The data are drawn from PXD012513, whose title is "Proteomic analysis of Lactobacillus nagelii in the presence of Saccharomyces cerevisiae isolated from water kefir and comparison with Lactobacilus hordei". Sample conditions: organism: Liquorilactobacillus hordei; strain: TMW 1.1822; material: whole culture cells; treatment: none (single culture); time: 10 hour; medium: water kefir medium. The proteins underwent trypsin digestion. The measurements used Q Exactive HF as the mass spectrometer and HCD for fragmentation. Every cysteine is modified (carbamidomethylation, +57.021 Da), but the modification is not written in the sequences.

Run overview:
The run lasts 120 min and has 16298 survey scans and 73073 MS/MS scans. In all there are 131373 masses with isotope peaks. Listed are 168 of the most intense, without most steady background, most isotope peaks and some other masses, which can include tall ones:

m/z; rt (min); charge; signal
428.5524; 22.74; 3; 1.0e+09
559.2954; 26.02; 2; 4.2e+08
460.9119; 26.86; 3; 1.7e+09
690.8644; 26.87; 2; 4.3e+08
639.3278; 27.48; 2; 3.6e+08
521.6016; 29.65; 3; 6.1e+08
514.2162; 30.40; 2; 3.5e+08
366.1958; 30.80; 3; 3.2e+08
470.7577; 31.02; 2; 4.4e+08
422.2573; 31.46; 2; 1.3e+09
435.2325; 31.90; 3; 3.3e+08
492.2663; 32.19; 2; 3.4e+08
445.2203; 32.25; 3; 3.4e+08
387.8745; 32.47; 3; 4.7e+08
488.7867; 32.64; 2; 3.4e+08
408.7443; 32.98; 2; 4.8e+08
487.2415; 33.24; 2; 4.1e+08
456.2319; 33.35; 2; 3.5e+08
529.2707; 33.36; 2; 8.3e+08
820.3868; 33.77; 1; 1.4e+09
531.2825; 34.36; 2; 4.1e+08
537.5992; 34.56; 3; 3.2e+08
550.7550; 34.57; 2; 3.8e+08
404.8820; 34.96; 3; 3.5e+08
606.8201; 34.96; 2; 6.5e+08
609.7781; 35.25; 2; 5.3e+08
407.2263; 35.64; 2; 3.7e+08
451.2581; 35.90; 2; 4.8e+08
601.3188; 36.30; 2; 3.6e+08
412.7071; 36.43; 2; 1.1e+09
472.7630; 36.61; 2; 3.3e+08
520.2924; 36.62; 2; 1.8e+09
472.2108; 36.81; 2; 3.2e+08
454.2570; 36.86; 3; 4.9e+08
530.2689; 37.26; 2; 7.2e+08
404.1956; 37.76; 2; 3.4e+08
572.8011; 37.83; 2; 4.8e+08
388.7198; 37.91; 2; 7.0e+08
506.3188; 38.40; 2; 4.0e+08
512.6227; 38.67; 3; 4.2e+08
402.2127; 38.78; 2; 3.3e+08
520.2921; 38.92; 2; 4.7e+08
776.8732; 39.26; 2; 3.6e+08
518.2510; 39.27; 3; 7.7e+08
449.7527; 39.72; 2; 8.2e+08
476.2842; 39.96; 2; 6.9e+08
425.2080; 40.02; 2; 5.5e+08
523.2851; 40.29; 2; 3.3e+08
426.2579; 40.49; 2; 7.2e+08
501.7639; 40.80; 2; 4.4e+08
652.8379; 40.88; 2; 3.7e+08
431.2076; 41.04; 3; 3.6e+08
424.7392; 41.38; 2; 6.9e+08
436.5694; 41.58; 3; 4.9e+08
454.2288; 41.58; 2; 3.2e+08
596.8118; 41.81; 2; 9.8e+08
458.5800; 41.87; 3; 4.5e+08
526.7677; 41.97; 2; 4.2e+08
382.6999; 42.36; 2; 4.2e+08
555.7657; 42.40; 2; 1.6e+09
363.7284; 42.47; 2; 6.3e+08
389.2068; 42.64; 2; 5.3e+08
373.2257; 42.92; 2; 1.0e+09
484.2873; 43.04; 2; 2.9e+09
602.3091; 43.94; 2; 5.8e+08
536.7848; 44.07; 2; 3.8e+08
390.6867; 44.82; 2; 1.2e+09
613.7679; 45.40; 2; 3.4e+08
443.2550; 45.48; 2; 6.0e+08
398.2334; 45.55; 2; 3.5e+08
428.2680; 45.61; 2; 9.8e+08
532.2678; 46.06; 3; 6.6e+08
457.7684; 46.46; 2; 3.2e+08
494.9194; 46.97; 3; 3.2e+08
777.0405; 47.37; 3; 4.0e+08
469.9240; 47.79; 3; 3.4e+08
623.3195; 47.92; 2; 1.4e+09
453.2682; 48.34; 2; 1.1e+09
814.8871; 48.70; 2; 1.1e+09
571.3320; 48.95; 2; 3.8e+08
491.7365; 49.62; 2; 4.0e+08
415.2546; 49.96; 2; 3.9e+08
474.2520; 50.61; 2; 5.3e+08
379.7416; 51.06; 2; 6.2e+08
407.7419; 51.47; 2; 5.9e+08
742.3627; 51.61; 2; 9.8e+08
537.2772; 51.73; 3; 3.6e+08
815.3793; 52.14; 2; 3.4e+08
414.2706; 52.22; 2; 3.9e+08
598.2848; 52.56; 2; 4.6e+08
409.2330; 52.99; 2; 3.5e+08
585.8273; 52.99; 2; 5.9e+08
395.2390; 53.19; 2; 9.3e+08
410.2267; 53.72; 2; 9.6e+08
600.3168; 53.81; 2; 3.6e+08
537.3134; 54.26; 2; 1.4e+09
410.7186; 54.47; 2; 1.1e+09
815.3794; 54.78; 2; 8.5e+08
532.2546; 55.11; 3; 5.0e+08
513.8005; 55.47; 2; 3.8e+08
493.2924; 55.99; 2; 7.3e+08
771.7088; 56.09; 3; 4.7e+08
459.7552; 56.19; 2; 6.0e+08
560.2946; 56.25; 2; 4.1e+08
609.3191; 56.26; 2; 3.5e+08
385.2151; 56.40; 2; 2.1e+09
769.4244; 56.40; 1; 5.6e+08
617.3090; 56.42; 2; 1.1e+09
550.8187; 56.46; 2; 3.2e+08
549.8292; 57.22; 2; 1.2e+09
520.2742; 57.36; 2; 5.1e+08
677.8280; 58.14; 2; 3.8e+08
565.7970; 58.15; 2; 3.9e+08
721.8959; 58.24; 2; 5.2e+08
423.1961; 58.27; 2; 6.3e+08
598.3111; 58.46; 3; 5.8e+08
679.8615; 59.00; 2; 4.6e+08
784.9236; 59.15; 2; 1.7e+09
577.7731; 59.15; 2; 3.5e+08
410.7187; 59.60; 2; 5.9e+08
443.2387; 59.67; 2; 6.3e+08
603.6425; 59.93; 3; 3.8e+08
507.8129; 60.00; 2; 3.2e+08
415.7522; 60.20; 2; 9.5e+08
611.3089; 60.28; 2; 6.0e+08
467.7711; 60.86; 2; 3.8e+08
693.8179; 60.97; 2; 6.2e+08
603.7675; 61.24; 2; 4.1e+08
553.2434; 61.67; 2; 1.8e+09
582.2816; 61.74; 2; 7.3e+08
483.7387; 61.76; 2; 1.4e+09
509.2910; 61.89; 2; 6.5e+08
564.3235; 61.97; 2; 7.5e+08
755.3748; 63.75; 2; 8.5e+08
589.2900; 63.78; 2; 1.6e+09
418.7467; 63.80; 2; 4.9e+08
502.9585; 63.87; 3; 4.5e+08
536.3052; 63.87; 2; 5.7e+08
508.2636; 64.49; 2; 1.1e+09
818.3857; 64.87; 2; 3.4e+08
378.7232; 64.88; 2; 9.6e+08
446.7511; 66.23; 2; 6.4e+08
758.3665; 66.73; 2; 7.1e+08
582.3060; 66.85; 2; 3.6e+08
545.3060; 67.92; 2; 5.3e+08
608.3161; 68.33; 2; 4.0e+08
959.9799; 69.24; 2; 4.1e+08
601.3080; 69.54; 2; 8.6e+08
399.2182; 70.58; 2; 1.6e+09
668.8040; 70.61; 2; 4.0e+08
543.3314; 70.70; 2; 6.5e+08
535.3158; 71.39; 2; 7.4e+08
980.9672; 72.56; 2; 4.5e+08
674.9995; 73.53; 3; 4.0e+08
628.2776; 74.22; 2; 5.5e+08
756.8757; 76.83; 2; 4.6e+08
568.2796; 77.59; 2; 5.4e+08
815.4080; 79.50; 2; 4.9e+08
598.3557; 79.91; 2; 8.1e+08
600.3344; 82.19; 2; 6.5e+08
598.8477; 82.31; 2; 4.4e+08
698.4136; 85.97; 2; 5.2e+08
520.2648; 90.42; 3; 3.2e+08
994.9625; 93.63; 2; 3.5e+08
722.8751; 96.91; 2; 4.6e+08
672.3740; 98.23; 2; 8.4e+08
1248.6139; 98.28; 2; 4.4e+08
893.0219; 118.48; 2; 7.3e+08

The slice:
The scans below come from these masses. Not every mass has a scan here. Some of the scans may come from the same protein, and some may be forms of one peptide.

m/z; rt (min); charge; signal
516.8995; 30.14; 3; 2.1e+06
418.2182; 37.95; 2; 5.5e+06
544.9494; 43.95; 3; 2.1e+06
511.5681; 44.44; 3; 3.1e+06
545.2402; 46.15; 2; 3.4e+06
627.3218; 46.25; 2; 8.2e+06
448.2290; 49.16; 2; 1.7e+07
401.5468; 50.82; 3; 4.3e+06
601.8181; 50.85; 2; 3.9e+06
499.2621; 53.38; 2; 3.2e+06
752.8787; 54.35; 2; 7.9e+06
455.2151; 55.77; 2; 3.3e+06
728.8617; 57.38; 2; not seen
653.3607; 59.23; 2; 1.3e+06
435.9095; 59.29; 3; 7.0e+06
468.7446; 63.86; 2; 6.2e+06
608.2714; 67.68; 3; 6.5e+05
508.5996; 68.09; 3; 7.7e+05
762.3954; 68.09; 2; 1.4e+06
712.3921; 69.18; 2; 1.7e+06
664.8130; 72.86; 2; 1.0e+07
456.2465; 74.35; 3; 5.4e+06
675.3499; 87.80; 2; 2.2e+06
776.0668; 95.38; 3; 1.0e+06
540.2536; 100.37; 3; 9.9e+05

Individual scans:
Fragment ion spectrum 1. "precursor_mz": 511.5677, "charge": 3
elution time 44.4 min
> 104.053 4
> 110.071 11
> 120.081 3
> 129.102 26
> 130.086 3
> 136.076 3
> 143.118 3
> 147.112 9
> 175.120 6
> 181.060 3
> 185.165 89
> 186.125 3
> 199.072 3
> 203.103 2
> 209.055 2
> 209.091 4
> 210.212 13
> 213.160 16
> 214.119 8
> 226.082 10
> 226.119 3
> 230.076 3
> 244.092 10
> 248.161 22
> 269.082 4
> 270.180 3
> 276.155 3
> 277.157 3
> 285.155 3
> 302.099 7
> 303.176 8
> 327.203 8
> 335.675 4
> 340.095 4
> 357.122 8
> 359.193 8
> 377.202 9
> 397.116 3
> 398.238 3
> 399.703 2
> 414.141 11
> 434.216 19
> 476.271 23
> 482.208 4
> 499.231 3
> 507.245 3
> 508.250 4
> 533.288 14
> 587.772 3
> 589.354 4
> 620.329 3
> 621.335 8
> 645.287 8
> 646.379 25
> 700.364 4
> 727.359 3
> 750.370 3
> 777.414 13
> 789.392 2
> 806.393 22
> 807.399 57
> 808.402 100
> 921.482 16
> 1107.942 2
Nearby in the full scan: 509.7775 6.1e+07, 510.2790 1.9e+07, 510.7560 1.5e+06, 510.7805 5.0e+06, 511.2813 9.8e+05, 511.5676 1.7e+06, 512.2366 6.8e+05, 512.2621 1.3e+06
What each peak is: 175.120 = y1, 303.176 = y3, 434.216 = y4, 533.288 = y5, 335.675 = y6^2+, 727.359 = y7, 399.703 = y8^2+, 587.772 = y11^2+, 645.287 = y12^2+, 226.119 = b2-H2O, 104.053 = Imm-M, 110.071 = Imm-H, 120.081 = Imm-F
First choice: DKDNFDAGHVMGAR
Match probability: 90%
Next best: nothing close
From: Sulfurtransferase (BSQ49_07710, A0A3Q8C9W4, Liquorilactobacillus hordei)
Likely also present: ENMGIVETK/2 at m/z 510.75, with 147.112 = y1, 244.092 = b2, 248.161 = y2, 377.202 = y3, 476.271 = y4, 589.354 = y5, 646.379 = y6, 777.414 = y7

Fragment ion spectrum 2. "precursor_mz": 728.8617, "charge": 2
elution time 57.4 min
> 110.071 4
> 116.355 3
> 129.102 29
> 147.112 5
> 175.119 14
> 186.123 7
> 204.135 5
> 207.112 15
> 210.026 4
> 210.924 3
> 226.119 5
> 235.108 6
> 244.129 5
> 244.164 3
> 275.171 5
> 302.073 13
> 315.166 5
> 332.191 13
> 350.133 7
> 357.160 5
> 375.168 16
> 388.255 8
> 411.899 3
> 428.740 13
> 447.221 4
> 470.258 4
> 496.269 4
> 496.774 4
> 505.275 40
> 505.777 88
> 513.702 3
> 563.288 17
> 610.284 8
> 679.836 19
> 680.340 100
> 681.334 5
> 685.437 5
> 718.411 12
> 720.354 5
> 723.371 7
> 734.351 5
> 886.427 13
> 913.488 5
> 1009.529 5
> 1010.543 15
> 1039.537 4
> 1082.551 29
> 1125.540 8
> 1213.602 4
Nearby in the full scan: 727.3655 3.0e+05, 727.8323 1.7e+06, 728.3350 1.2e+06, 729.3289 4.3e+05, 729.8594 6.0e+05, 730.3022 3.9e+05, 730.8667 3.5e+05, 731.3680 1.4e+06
What each peak is: 147.112 = y1, 204.135 = y2, 332.191 = y3, 447.221 = y4, 610.284 = y5, 723.371 = y6, 886.427 = y7, 1082.551 = y9, 1213.602 = y10, 244.129 = b2, 375.168 = b3, 734.351 = b6, 1125.540 = b9, 129.102 = y1-H2O, 186.123 = y2-H2O, 315.166 = y3-NH3, 226.119 = b2-H2O, 357.160 = b3-H2O, 720.354 = p-NH3^2+
First choice: KDMPVYLYDQGK
Match probability: 99%
Next best: nothing close
From: Sulfurtransferase (BSQ49_07710, A0A3Q8C9W4, Liquorilactobacillus hordei)

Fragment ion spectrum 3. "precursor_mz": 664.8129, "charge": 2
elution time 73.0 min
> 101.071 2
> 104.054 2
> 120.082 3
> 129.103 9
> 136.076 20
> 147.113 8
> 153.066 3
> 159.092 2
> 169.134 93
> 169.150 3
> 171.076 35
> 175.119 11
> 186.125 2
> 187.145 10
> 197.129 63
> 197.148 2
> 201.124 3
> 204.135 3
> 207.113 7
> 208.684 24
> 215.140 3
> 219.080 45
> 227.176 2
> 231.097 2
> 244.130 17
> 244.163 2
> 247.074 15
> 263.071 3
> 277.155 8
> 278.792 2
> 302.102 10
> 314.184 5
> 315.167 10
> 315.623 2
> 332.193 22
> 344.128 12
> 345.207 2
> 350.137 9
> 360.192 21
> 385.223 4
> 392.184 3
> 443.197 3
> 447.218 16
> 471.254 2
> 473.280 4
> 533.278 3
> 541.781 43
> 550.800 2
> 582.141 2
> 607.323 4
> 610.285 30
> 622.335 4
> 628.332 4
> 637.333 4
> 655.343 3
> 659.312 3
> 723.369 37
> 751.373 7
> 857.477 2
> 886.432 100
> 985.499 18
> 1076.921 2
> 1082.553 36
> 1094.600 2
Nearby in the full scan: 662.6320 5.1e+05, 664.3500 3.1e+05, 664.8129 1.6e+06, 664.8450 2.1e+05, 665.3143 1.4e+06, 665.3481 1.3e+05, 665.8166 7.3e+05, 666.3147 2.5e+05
Against scan 2, the neutral mass is about 128.10 Da lighter. The peaks in common include that scan's y1, y2, y3, y4, y5, y6, y7 and y9. Shifted by that mass: that scan's b3 to 247.074 (b2 here).
What each peak is: 147.113 = y1, 204.135 = y2, 332.193 = y3, 447.218 = y4, 610.285 = y5, 723.369 = y6, 886.432 = y7, 985.499 = y8, 1082.553 = y9, 541.781 = y9^2+, 247.074 = b2, 344.128 = b3, 443.197 = b4, 129.103 = y1-H2O, 186.125 = y2-H2O, 314.184 = y3-H2O, 315.167 = y3-NH3, 219.080 = a2, 169.134 = int PV-CO, 197.129 = int PV, 277.155 = int YL, 360.192 = int PVY, 392.184 = int LYD, 473.280 = int PVYL, 101.071 = Imm-Q, 104.054 = Imm-M, 136.076 = Imm-Y
First choice: DMPVYLYDQGK
Match probability: 99%
Next best: nothing close
From: Sulfurtransferase (BSQ49_07710, A0A3Q8C9W4, Liquorilactobacillus hordei)

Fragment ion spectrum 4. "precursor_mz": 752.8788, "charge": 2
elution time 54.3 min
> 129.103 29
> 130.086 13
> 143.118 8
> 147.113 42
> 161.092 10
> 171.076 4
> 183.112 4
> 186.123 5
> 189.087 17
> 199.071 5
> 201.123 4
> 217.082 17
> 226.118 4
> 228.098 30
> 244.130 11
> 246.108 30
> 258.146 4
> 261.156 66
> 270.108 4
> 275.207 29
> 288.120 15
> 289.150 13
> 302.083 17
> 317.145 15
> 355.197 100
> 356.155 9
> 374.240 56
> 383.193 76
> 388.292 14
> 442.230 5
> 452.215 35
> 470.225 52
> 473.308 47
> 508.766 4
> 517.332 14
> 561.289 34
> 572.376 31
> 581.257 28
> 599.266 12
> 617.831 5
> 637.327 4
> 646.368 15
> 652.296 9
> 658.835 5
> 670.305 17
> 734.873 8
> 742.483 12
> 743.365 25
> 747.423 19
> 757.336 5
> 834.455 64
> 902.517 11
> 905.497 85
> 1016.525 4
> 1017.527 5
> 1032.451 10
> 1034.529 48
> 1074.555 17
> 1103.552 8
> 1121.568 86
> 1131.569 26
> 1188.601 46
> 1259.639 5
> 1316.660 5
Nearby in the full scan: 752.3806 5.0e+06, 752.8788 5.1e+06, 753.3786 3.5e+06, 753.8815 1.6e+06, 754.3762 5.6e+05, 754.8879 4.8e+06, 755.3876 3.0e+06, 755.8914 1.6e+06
What each peak is: 147.113 = y1, 261.156 = y2, 374.240 = y3, 473.308 = y4, 572.376 = y5, 742.483 = y7, 902.517 = y8, 1074.555 = y10, 1188.601 = y12, 1259.639 = y13, 1316.660 = y14, 658.835 = y14^2+, 189.087 = b2, 246.108 = b3, 317.145 = b4, 129.103 = y1-H2O, 130.086 = y1-NH3, 244.130 = y2-NH3, 171.076 = b2-H2O, 228.098 = b3-H2O, 356.155 = b5-H2O, 161.092 = a2, 289.150 = a4
First choice: TSGAGGGDCGIVVINK
Match probability: 90%
Next best: nothing close
From: phosphomevalonate kinase (BSQ49_04780, A0A3Q8CSN2, Liquorilactobacillus hordei)

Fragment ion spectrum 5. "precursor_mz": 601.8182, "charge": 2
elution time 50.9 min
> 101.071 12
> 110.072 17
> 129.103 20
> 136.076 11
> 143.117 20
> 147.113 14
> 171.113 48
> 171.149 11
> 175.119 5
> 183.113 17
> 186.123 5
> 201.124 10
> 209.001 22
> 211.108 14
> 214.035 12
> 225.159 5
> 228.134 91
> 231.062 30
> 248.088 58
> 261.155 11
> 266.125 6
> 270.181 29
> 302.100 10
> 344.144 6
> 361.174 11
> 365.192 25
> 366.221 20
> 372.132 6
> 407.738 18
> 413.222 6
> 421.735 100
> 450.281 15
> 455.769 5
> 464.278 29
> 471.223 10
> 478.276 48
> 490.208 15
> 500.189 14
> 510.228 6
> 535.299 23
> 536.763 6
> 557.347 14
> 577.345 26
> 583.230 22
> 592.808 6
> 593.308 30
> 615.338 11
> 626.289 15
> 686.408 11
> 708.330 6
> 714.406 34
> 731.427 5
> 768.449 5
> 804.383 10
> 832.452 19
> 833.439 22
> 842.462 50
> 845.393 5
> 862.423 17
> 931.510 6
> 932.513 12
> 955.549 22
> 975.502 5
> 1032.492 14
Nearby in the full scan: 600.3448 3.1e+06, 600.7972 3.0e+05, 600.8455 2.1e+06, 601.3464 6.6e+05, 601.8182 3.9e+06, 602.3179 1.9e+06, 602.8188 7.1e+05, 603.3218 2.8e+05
What each peak is: 248.088 = y2, 361.174 = y3, 626.289 = y5, 862.423 = y7, 975.502 = y8, 228.134 = b2, 478.276 = b4, 577.345 = b5, 714.406 = b6, 842.462 = b7, 421.735 = b7^2+, 955.549 = b8, 535.299 = b9^2+, 231.062 = y2-NH3, 344.144 = y3-NH3, 471.223 = y4-H2O, 708.330 = y6-NH3, 845.393 = y7-NH3, 536.763 = y9-NH3^2+, 211.108 = b2-NH3, 413.222 = b7-NH3^2+, 450.281 = a4, 686.408 = a6, 592.808 = p-H2O^2+, 593.308 = p-NH3^2+, 266.125 = int HQ, 365.192 = int NLH, 101.071 = Imm-Q, 110.072 = Imm-H
First choice: LNLHVHQIND
Match probability: 99%
Next best: nothing close
From: phosphomevalonate kinase (BSQ49_04780, A0A3Q8CSN2, Liquorilactobacillus hordei)

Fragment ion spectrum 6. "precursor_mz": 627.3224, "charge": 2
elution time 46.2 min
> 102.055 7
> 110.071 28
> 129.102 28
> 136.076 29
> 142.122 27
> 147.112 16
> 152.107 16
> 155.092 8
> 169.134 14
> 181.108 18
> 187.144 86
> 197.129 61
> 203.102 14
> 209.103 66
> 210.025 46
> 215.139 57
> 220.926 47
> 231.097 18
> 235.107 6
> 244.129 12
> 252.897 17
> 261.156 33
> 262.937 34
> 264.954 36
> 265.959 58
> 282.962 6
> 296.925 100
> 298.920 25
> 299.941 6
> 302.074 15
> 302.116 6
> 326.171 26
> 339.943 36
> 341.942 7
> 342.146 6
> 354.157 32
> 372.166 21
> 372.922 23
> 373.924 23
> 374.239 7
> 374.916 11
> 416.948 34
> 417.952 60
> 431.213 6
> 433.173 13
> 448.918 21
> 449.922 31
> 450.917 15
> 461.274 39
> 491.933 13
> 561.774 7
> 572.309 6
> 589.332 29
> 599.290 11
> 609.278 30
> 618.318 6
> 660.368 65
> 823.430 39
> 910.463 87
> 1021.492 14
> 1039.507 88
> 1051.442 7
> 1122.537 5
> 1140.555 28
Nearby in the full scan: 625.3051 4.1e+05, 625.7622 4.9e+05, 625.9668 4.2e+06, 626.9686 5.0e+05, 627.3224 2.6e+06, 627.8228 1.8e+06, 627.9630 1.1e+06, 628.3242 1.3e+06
What each peak is: 147.112 = y1, 261.156 = y2, 374.239 = y3, 461.274 = y4, 589.332 = y5, 660.368 = y6, 823.430 = y7, 910.463 = y8, 1039.507 = y9, 1140.555 = y10, 215.139 = b2, 431.213 = b4, 129.102 = y1-H2O, 244.129 = y2-NH3, 572.309 = y5-NH3, 1021.492 = y9-H2O, 1122.537 = y10-H2O, 561.774 = y10-H2O^2+, 197.129 = b2-H2O, 326.171 = b3-H2O, 187.144 = a2, 618.318 = p-H2O^2+, 203.102 = int TE-CO, 231.097 = int TE, 235.107 = int YA, 102.055 = Imm-E, 136.076 = Imm-Y
First choice: LTESYAQSLNK
Match probability: 99%
Next best: nothing close
From: phosphomevalonate kinase (BSQ49_04780, A0A3Q8CSN2, Liquorilactobacillus hordei)

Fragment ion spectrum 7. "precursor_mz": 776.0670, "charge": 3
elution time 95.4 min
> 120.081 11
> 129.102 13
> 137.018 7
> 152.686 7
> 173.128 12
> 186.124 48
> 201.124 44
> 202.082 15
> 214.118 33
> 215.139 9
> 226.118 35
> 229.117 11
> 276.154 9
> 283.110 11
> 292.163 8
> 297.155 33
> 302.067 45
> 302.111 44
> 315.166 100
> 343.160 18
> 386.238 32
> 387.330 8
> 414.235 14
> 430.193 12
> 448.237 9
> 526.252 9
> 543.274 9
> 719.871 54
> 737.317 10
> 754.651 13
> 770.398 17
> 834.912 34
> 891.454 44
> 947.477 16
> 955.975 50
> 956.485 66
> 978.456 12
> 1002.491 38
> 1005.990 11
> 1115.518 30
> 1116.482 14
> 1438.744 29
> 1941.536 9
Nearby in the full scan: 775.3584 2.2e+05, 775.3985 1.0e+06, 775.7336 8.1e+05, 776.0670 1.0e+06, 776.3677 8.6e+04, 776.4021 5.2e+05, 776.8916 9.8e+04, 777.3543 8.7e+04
What each peak is: 276.154 = y2, 448.237 = y4, 737.317 = y6, 978.456 = y8, 1115.518 = y9, 1438.744 = y12, 719.871 = y12^2+, 770.398 = y13^2+, 834.912 = y14^2+, 891.454 = y15^2+, 955.975 = y16^2+, 201.124 = b2, 315.166 = b3, 414.235 = b4, 543.274 = b5, 129.102 = y1-H2O, 947.477 = y16-NH3^2+, 297.155 = b3-H2O, 526.252 = b5-NH3, 173.128 = a2, 386.238 = a4, 186.124 = int NV-CO, 202.082 = int SN, 214.118 = int NV, 229.117 = int VE, 343.160 = int NVE, 430.193 = int SNVE, 956.485 = y16^2+ iso1
First choice: LSNVEIETPLLHQLCETAEK as its M+2 isotope
Match probability: 99%
Next best: nothing close
From: phosphomevalonate kinase (BSQ49_04780, A0A3Q8CSN2, Liquorilactobacillus hordei)

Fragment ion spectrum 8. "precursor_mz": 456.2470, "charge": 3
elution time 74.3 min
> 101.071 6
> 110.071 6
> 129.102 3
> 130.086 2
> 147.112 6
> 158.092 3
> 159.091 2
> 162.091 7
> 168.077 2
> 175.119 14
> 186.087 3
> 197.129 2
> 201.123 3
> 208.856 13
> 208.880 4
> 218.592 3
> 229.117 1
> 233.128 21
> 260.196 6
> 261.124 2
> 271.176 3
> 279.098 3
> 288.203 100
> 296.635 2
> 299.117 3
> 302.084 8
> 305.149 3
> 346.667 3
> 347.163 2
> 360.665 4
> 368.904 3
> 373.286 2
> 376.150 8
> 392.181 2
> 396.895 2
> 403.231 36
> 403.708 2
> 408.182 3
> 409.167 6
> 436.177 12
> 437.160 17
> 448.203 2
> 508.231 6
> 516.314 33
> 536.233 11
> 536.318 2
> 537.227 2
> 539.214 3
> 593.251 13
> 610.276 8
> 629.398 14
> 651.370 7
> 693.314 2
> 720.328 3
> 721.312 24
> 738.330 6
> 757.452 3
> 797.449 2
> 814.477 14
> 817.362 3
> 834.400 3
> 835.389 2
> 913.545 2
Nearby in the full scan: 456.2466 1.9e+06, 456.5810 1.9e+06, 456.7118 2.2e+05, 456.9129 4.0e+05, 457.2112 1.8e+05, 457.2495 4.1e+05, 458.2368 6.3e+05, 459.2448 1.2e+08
What each peak is: 175.119 = y1, 288.203 = y2, 403.231 = y3, 516.314 = y4, 629.398 = y5, 757.452 = y6, 814.477 = y7, 913.545 = y8, 186.087 = b2, 610.276 = b6, 738.330 = b7, 271.176 = y2-NH3, 797.449 = y7-NH3, 168.077 = b2-H2O, 299.117 = b3-H2O, 436.177 = b4-H2O, 437.160 = b4-NH3, 218.592 = b4-H2O^2+, 536.233 = b5-NH3, 593.251 = b6-NH3, 296.635 = b6-H2O^2+, 720.328 = b7-H2O, 721.312 = b7-NH3, 360.665 = b7-H2O^2+, 834.400 = b8-NH3, 101.071 = a1, 158.092 = a2, 201.123 = int ID-CO, 229.117 = int ID, 110.071 = Imm-H
First choice: QGMHVGQIIDLR
Match probability: 99%
Next best: nothing close
From: Sulfurtransferase (BSQ49_07710, A0A3Q8C9W4, Liquorilactobacillus hordei)

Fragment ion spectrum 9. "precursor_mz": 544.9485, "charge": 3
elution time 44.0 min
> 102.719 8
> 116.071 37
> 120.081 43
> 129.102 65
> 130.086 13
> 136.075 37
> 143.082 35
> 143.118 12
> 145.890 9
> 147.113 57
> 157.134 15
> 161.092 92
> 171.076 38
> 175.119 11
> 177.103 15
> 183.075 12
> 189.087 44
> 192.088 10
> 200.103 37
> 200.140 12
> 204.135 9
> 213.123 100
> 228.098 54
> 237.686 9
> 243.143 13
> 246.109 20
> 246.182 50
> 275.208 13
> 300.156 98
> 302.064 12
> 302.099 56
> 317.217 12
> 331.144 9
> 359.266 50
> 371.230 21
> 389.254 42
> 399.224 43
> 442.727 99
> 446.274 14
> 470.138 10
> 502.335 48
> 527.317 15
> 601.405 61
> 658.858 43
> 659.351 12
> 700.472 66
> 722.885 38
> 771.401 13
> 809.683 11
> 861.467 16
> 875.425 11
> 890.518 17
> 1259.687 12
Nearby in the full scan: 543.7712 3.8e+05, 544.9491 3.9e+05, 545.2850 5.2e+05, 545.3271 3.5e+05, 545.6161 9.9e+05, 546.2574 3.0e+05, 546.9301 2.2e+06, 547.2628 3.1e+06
Against scan 4, the neutral mass is about 128.08 Da heavier. The peaks in common include scan 4's b2, b3 and y1. Moved by the same mass, divided by the ion's charge: scan 4's y5 to 700.472 (y6 here), y14^2+ to 722.885 (y15^2+ here).
What each peak is: 147.113 = y1, 275.208 = y2, 389.254 = y3, 502.335 = y4, 601.405 = y5, 700.472 = y6, 1259.687 = y12, 658.858 = y13^2+, 722.885 = y15^2+, 189.087 = b2, 246.109 = b3, 129.102 = y1-H2O, 130.086 = y1-NH3, 171.076 = b2-H2O, 228.098 = b3-H2O, 161.092 = a2, 331.144 = int CGI
First choice: TSGAGGGDCGIVVINKK
Match probability: 99%
Next best: nothing close
From: phosphomevalonate kinase (BSQ49_04780, A0A3Q8CSN2, Liquorilactobacillus hordei)

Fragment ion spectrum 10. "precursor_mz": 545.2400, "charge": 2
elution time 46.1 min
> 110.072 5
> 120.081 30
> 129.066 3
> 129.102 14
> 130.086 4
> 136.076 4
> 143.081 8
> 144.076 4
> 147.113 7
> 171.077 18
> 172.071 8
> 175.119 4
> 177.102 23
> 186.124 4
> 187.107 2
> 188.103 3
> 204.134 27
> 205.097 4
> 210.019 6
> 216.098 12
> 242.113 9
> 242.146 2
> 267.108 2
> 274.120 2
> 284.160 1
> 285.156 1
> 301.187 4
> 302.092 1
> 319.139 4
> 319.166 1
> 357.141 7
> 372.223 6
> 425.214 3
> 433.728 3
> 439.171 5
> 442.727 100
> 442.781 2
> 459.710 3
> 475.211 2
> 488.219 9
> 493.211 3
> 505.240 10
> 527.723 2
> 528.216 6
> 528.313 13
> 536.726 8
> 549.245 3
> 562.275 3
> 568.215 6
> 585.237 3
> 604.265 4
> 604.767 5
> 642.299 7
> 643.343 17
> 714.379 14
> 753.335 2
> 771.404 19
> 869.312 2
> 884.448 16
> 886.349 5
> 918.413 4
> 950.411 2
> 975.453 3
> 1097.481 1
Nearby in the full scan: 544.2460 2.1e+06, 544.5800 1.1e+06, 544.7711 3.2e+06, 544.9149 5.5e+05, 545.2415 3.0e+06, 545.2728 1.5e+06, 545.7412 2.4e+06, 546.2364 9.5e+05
What each peak is: 147.113 = y1, 204.134 = y2, 319.166 = y3, 505.240 = y4, 642.299 = y5, 918.413 = y7, 459.710 = y7^2+, 488.219 = y8^2+, 172.071 = b2, 319.139 = b3, 585.237 = b5, 886.349 = b7, 129.102 = y1-H2O, 130.086 = y1-NH3, 186.124 = y2-H2O, 187.107 = y2-NH3, 753.335 = y6-H2O, 568.215 = b5-NH3, 869.312 = b7-NH3, 144.076 = a2, 536.726 = p-NH3^2+, 439.171 = int HWD, 110.072 = Imm-H, 120.081 = Imm-F
First choice: NGFEHWDGK
Match probability: 99%
Next best: nothing close
From: Sulfurtransferase (BSQ49_07710, A0A3Q8C9W4, Liquorilactobacillus hordei)

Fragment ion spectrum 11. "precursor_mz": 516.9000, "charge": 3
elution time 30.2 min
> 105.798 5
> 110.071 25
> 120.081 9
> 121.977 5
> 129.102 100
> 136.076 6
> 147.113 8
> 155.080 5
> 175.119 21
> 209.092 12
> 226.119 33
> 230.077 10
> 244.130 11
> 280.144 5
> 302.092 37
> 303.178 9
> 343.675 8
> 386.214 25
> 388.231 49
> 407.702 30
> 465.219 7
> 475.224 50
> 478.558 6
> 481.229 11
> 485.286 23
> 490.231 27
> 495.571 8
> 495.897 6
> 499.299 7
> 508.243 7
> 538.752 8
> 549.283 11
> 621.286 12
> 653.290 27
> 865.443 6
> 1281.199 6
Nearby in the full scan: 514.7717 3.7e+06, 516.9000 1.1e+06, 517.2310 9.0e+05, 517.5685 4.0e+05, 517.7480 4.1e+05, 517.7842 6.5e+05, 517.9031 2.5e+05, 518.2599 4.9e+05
Compared with scan 1, this peptide measures about 16.00 Da heavier. Shared peaks include scan 1's y1 and y3. Shifted by that mass, divided by the ion's charge: that scan's y5 to 549.283, y6^2+ to 343.675, y8^2+ to 407.702, y12^2+ to 653.290.
What each peak is: 175.119 = y1, 303.178 = y3, 549.283 = y5, 343.675 = y6^2+, 407.702 = y8^2+, 465.219 = y9^2+, 538.752 = y10^2+, 653.290 = y12^2+, 478.558 = y13^3+, 244.130 = b2, 386.214 = y4-CH4SO, 485.286 = y5-CH4SO, 621.286 = y12-CH4SO^2+, 226.119 = b2-H2O, 495.571 = p-CH4SO^3+, 110.071 = Imm-H, 120.081 = Imm-F
First choice: DKDNFDAGHVM[+15.9949]GAR
Match probability: 99%
Next best: nothing close
From: Sulfurtransferase (BSQ49_07710, A0A3Q8C9W4, Liquorilactobacillus hordei)

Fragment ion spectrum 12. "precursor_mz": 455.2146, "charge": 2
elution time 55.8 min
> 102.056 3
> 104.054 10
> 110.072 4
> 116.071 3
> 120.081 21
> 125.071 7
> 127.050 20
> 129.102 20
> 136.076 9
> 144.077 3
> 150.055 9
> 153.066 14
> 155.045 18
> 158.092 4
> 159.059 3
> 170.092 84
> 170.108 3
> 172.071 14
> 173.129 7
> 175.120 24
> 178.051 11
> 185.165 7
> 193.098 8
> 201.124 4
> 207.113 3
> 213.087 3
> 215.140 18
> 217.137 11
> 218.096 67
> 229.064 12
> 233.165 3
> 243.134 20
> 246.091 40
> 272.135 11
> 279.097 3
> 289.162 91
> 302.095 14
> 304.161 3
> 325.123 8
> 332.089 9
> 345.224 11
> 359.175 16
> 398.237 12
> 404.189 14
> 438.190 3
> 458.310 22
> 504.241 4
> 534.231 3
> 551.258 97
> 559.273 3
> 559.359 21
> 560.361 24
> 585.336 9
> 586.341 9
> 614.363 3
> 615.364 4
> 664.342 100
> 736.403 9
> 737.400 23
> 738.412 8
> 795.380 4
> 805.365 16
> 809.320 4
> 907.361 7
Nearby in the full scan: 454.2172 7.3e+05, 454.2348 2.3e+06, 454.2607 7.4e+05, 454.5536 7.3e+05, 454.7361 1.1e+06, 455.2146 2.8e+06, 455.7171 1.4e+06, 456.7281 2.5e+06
What each peak is: 175.120 = y1, 289.162 = y2, 404.189 = y3, 551.258 = y4, 664.342 = y5, 795.380 = y6, 246.091 = b2, 359.175 = b3, 158.092 = y1-NH3, 272.135 = y2-NH3, 534.231 = y4-NH3, 229.064 = b2-NH3, 218.096 = a2, 104.054 = Imm-M, 120.081 = Imm-F
First choice: NMIFDNR
Match probability: 99%
Next best: nothing close
From: phosphomevalonate kinase (BSQ49_04780, A0A3Q8CSN2, Liquorilactobacillus hordei)

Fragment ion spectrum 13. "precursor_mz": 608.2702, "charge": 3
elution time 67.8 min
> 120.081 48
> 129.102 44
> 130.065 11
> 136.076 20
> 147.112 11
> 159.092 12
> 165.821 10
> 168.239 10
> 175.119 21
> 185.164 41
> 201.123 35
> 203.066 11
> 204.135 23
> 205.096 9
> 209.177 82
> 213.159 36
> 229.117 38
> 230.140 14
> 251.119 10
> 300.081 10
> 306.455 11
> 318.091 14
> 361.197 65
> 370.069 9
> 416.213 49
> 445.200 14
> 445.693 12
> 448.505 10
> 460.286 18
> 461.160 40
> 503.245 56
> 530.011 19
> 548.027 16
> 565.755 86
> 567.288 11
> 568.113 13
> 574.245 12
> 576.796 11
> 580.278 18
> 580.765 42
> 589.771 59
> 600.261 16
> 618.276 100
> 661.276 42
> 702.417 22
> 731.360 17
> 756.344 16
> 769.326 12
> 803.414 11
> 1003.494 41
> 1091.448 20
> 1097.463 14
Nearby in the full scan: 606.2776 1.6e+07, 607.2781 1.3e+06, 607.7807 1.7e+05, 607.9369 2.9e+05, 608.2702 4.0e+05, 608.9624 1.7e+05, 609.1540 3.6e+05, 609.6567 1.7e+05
What each peak is: 147.112 = y1, 204.135 = y2, 416.213 = y4, 503.245 = y5, 618.276 = y6, 731.360 = y7, 461.160 = b3, 574.245 = b4, 661.276 = b5, 445.200 = b7^2+, 1091.448 = b9, 129.102 = y1-H2O, 600.261 = y6-H2O, 756.344 = b6-H2O, 300.081 = int DSD-H2O, 318.091 = int DSD, 136.076 = Imm-Y
First choice: CYHLSIDSDLDSPDGK as its M+1 isotope
Match probability: 99%
Next best: nothing close
From: phosphomevalonate kinase (BSQ49_04780, A0A3Q8CSN2, Liquorilactobacillus hordei)

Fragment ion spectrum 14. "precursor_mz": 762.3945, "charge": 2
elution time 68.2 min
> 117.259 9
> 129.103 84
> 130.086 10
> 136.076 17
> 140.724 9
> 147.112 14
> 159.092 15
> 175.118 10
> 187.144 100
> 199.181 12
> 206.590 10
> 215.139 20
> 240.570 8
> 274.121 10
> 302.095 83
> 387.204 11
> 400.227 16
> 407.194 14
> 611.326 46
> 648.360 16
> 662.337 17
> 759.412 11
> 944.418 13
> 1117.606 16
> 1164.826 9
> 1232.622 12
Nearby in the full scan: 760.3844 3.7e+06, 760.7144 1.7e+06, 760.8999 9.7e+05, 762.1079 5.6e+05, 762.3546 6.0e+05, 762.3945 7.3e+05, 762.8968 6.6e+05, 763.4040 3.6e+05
What each peak is: 147.112 = y1, 662.337 = y5, 1117.606 = y9, 1232.622 = y10, 407.194 = b3, 129.103 = y1-H2O, 130.086 = y1-NH3, 136.076 = Imm-Y, 159.092 = Imm-W
First choice: KYDTQLLTNNWK
Match probability: 90%
Next best: nothing close
From: phosphomevalonate kinase (BSQ49_04780, A0A3Q8CSN2, Liquorilactobacillus hordei)

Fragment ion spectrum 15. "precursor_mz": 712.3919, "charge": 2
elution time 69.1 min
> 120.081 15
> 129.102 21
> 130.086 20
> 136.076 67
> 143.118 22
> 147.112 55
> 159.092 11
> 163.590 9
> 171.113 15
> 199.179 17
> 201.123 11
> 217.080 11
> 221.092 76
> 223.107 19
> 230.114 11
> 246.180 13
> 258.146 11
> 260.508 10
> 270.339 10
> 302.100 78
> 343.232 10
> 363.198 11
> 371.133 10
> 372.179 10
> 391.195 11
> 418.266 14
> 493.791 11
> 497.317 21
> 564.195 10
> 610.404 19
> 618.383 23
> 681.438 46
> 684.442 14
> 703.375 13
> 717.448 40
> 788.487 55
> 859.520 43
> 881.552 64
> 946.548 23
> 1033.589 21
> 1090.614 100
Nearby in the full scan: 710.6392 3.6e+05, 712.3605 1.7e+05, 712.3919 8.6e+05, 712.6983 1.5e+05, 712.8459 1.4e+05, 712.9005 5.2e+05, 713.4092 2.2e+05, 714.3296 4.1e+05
What each peak is: 147.112 = y1, 246.180 = y2, 418.266 = y4, 618.383 = y6, 717.448 = y7, 788.487 = y8, 859.520 = y9, 946.548 = y10, 1033.589 = y11, 1090.614 = y12, 221.092 = b2, 391.195 = b4, 129.102 = y1-H2O, 130.086 = y1-NH3, 703.375 = p-H2O^2+, 143.118 = int GL-CO, 171.113 = int GL, 201.123 = int VT, 230.114 = int SAA, 258.146 = int LGS, 136.076 = Imm-Y
First choice: YGLGSSAAVTVATVK
Match probability: 99%
Next best: nothing close
From: phosphomevalonate kinase (BSQ49_04780, A0A3Q8CSN2, Liquorilactobacillus hordei)
Likely also present: IDSEVSLALPRPK/2 at m/z 712.91, with 497.317 = y4, 610.404 = y5, 681.438 = y6, 881.552 = y8

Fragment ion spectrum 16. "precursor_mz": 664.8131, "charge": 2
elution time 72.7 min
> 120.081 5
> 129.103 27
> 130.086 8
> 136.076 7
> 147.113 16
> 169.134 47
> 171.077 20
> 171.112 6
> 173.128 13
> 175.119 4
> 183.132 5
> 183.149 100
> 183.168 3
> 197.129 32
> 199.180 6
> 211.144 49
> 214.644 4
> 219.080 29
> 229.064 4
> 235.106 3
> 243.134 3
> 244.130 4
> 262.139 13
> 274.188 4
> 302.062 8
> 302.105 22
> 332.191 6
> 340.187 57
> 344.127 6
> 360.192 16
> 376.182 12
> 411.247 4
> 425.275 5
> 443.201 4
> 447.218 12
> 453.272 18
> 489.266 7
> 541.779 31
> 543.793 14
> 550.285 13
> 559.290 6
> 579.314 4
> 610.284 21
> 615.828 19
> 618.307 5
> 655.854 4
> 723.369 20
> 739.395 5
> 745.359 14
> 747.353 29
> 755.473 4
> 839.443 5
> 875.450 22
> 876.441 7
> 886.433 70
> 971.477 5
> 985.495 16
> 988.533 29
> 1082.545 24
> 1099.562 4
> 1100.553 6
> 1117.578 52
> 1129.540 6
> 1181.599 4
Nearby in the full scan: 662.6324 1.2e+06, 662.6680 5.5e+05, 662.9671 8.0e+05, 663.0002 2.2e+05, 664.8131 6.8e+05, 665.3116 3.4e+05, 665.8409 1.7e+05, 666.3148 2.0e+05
The same precursor as scan 3 and at about the same time. Shared peaks include scan 3's y3, y4, y5, y6, y7, y8, y9 and y9^2+.
What each peak is: 147.113 = y1, 332.191 = y3, 447.218 = y4, 610.284 = y5, 723.369 = y6, 886.433 = y7, 985.495 = y8, 1082.545 = y9, 541.779 = y9^2+, 344.127 = b3, 443.201 = b4, 129.103 = y1-H2O, 130.086 = y1-NH3, 229.064 = b2-H2O, 219.080 = a2, 360.192 = int PVY, 136.076 = Imm-Y
First choice: DMPVYLYDQGK
Match probability: 99%
Next best: nothing close
From: Sulfurtransferase (BSQ49_07710, A0A3Q8C9W4, Liquorilactobacillus hordei)

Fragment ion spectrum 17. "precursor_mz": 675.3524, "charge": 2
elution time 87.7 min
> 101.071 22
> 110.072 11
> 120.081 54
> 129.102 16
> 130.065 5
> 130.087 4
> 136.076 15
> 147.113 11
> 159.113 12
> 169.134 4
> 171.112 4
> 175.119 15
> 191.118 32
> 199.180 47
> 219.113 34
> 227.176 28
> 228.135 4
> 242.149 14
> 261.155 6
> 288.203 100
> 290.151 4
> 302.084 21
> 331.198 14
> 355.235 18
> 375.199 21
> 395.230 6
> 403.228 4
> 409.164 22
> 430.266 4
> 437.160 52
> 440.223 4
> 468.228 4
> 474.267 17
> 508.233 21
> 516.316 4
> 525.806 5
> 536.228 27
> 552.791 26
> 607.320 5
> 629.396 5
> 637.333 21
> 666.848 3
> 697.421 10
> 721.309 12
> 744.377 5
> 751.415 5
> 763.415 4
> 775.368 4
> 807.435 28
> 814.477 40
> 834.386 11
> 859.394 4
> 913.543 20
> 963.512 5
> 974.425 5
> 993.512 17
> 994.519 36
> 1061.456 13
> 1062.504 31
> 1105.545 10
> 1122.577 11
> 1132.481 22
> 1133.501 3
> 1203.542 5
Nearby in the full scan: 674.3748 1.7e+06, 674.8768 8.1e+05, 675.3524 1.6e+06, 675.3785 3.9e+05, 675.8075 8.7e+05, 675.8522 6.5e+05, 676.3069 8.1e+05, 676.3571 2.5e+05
Against scan 8, the neutral mass is about 17.03 Da lighter. Recurring here: scan 8's y1, y2, y3, y4, y5, y7 and y8. Moved by the same mass: scan 8's b7 to 721.309.
What each peak is: 175.119 = y1, 288.203 = y2, 403.228 = y3, 516.316 = y4, 629.396 = y5, 814.477 = y7, 913.543 = y8, 525.806 = y9^2+, 437.160 = b4, 536.228 = b5, 721.309 = b7, 834.386 = b8, 1062.504 = b10, 409.164 = a4, 508.233 = a5, 355.235 = int QII, 101.071 = Imm-Q, 110.072 = Imm-H
First choice: [-17.0265]-QGMHVGQIIDLR
Match probability: 99%
Next best: nothing close
From: Sulfurtransferase (BSQ49_07710, A0A3Q8C9W4, Liquorilactobacillus hordei)
Likely also present: FAASDDFAMTFK/2 at m/z 675.81, with 147.113 = y1, 219.113 = b2, 290.151 = b3, 395.230 = y3, 744.377 = y6, 974.425 = y8, 1061.456 = y9, 1203.542 = y11

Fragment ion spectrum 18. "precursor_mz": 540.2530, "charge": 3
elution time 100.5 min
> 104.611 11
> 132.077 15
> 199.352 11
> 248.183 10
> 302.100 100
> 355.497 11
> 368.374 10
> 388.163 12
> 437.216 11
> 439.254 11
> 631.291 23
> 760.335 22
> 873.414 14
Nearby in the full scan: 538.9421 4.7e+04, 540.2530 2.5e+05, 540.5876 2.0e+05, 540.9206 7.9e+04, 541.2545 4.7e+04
What each peak is: 631.291 = y5, 760.335 = y6, 873.414 = y7, 437.216 = y7^2+, 388.163 = b3
First choice: NCLLNMIEGFHDR
Match probability: 90%
Next best: nothing close
From: phosphomevalonate kinase (BSQ49_04780, A0A3Q8CSN2, Liquorilactobacillus hordei)

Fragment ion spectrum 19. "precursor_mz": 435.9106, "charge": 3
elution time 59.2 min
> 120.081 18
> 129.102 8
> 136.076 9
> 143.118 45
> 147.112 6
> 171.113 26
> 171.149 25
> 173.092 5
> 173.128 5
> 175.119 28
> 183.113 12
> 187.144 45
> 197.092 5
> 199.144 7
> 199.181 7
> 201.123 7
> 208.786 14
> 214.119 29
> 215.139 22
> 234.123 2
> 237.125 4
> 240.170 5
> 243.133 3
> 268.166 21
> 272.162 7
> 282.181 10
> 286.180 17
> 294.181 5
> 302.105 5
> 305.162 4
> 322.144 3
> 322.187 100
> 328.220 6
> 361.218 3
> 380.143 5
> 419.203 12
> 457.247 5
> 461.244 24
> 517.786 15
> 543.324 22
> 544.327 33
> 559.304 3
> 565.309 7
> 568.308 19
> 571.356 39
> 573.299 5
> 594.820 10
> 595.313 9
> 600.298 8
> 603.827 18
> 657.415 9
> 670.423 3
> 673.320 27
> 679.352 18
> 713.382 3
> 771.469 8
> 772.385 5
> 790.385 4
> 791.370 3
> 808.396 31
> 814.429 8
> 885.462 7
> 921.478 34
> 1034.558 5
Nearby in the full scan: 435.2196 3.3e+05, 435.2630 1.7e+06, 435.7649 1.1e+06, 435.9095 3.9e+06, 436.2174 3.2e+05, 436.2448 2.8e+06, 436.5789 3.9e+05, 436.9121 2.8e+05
What each peak is: 175.119 = y1, 322.187 = y2, 565.309 = y4, 679.352 = y5, 808.396 = y6, 921.478 = y7, 461.244 = y7^2+, 1034.558 = y8, 517.786 = y8^2+, 568.308 = y9^2+, 603.827 = y10^2+, 171.113 = b2, 272.162 = b3, 305.162 = y2-NH3, 419.203 = y3-H2O, 790.385 = y6-H2O, 791.370 = y6-NH3, 559.304 = y9-H2O^2+, 594.820 = y10-H2O^2+, 595.313 = y10-NH3^2+, 143.118 = a2, 173.092 = int AT, 187.144 = int TL-CO, 215.139 = int TL, 243.133 = int LE, 328.220 = int TLL, 120.081 = Imm-F
First choice: VATLLENKDFR
Match probability: 99%
Next best: nothing close
From: Sulfurtransferase (BSQ49_07710, A0A3Q8C9W4, Liquorilactobacillus hordei)

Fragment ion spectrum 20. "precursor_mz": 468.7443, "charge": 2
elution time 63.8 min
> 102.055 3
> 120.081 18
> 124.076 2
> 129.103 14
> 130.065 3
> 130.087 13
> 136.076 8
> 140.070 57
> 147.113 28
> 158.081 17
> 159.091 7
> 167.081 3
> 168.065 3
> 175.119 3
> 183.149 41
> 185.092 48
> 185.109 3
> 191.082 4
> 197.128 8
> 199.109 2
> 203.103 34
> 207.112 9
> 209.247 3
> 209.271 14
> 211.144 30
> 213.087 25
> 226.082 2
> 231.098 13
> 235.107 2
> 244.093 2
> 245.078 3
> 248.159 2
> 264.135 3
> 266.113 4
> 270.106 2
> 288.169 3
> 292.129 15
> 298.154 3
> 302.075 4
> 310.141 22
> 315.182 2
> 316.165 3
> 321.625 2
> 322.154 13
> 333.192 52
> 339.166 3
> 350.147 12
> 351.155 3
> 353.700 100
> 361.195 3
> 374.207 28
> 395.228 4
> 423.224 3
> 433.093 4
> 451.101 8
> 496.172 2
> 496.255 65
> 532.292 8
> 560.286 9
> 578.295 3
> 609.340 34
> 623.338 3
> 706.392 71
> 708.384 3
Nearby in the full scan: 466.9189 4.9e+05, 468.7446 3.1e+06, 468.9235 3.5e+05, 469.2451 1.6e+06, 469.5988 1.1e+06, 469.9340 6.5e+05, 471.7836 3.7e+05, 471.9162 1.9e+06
What each peak is: 147.113 = y1, 333.192 = y2, 496.255 = y3, 609.340 = y4, 706.392 = y5, 353.700 = y5^2+, 231.098 = b2, 129.103 = y1-H2O, 130.087 = y1-NH3, 315.182 = y2-H2O, 316.165 = y2-NH3, 213.087 = b2-H2O, 310.141 = b3-H2O, 423.224 = b4-H2O, 102.055 = a1, 203.103 = a2, 183.149 = int PL-CO, 199.109 = int TP, 211.144 = int PL, 322.154 = int YW-CO, 350.147 = int YW, 374.207 = int PLY, 560.286 = int PLYW, 136.076 = Imm-Y, 159.091 = Imm-W
First choice: ETPLYWK
Match probability: 99%
Next best: nothing close
From: phosphomevalonate kinase (BSQ49_04780, A0A3Q8CSN2, Liquorilactobacillus hordei)

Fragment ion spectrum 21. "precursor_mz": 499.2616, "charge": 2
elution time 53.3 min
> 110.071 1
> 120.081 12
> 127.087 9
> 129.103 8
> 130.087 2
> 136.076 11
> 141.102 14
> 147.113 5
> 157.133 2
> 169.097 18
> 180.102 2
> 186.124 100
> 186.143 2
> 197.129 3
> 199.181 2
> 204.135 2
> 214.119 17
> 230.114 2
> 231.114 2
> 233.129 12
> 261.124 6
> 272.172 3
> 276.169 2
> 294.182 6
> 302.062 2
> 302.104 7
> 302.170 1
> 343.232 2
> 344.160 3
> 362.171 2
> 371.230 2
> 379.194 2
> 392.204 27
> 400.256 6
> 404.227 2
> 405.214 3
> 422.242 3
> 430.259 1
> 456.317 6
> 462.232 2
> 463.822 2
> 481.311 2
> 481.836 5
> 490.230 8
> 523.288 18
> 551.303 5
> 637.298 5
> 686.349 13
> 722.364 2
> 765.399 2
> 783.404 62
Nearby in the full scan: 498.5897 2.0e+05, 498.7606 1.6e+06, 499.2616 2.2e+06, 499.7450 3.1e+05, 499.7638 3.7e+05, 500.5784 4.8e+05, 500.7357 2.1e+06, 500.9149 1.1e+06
What each peak is: 147.113 = y1, 294.182 = y2, 422.242 = y3, 523.288 = y4, 686.349 = y5, 783.404 = y6, 392.204 = y6^2+, 214.119 = b2, 129.103 = y1-H2O, 130.087 = y1-NH3, 276.169 = y2-H2O, 404.227 = y3-H2O, 405.214 = y3-NH3, 765.399 = y6-H2O, 186.124 = a2, 197.129 = int VP, 230.114 = int TQ, 233.129 = int PY-CO, 261.124 = int PY, 344.160 = int PYT-H2O, 362.171 = int PYT, 490.230 = int PYTQ, 637.298 = int PYTQF, 120.081 = Imm-F, 136.076 = Imm-Y
First choice: NVPYTQFK as its M+1 isotope
Match probability: 99%
Next best: nothing close
From: Sulfurtransferase (BSQ49_07710, A0A3Q8C9W4, Liquorilactobacillus hordei)

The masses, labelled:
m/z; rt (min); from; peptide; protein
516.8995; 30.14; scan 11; DKDNFDAGHVM[+15.9949]GAR; Sulfurtransferase (A0A3Q8C9W4)
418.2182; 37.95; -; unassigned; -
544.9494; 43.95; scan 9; TSGAGGGDCGIVVINKK; phosphomevalonate kinase (A0A3Q8CSN2)
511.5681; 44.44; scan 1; DKDNFDAGHVMGAR; Sulfurtransferase (A0A3Q8C9W4)
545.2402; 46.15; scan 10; NGFEHWDGK; Sulfurtransferase (A0A3Q8C9W4)
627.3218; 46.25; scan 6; LTESYAQSLNK; phosphomevalonate kinase (A0A3Q8CSN2)
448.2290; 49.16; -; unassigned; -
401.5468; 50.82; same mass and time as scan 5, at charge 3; LNLHVHQIND; phosphomevalonate kinase (A0A3Q8CSN2)
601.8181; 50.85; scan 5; LNLHVHQIND; phosphomevalonate kinase (A0A3Q8CSN2)
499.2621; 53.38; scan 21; NVPYTQFK as its M+1 isotope; Sulfurtransferase (A0A3Q8C9W4)
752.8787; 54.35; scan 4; TSGAGGGDCGIVVINK; phosphomevalonate kinase (A0A3Q8CSN2)
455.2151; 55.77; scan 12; NMIFDNR; phosphomevalonate kinase (A0A3Q8CSN2)
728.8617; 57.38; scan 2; KDMPVYLYDQGK; Sulfurtransferase (A0A3Q8C9W4)
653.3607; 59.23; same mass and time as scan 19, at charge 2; VATLLENKDFR; Sulfurtransferase (A0A3Q8C9W4)
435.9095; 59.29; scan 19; VATLLENKDFR; Sulfurtransferase (A0A3Q8C9W4)
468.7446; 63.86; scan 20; ETPLYWK; phosphomevalonate kinase (A0A3Q8CSN2)
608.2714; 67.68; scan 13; CYHLSIDSDLDSPDGK as its M+1 isotope; phosphomevalonate kinase (A0A3Q8CSN2)
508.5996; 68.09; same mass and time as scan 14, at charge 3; KYDTQLLTNNWK; phosphomevalonate kinase (A0A3Q8CSN2)
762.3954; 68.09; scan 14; KYDTQLLTNNWK; phosphomevalonate kinase (A0A3Q8CSN2)
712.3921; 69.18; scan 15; YGLGSSAAVTVATVK; phosphomevalonate kinase (A0A3Q8CSN2)
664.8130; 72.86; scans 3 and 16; DMPVYLYDQGK; Sulfurtransferase (A0A3Q8C9W4)
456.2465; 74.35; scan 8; QGMHVGQIIDLR; Sulfurtransferase (A0A3Q8C9W4)
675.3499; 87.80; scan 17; [-17.0265]-QGMHVGQIIDLR; Sulfurtransferase (A0A3Q8C9W4)
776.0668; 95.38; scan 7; LSNVEIETPLLHQLCETAEK as its M+2 isotope; phosphomevalonate kinase (A0A3Q8CSN2)
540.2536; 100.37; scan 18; NCLLNMIEGFHDR; phosphomevalonate kinase (A0A3Q8CSN2)

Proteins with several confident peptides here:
- Scans 1, 2, 3, 8, 10, 11, 16, 17, 19 and 21: 7 peptides of Sulfurtransferase (BSQ49_07710, A0A3Q8C9W4, Liquorilactobacillus hordei). These scans cover residues 36-80, 88-99 and 122-130 of its 135 residues.
- Scans 4, 5, 6, 7, 9, 12, 13, 14, 15, 18 and 20: 11 peptides of phosphomevalonate kinase (BSQ49_04780, A0A3Q8CSN2, Liquorilactobacillus hordei). These scans cover residues 54-60, 65-71, 84-94, 98-113, 115-129, 254-266, 288-307, 314-341 and 348-357 of its 357 residues.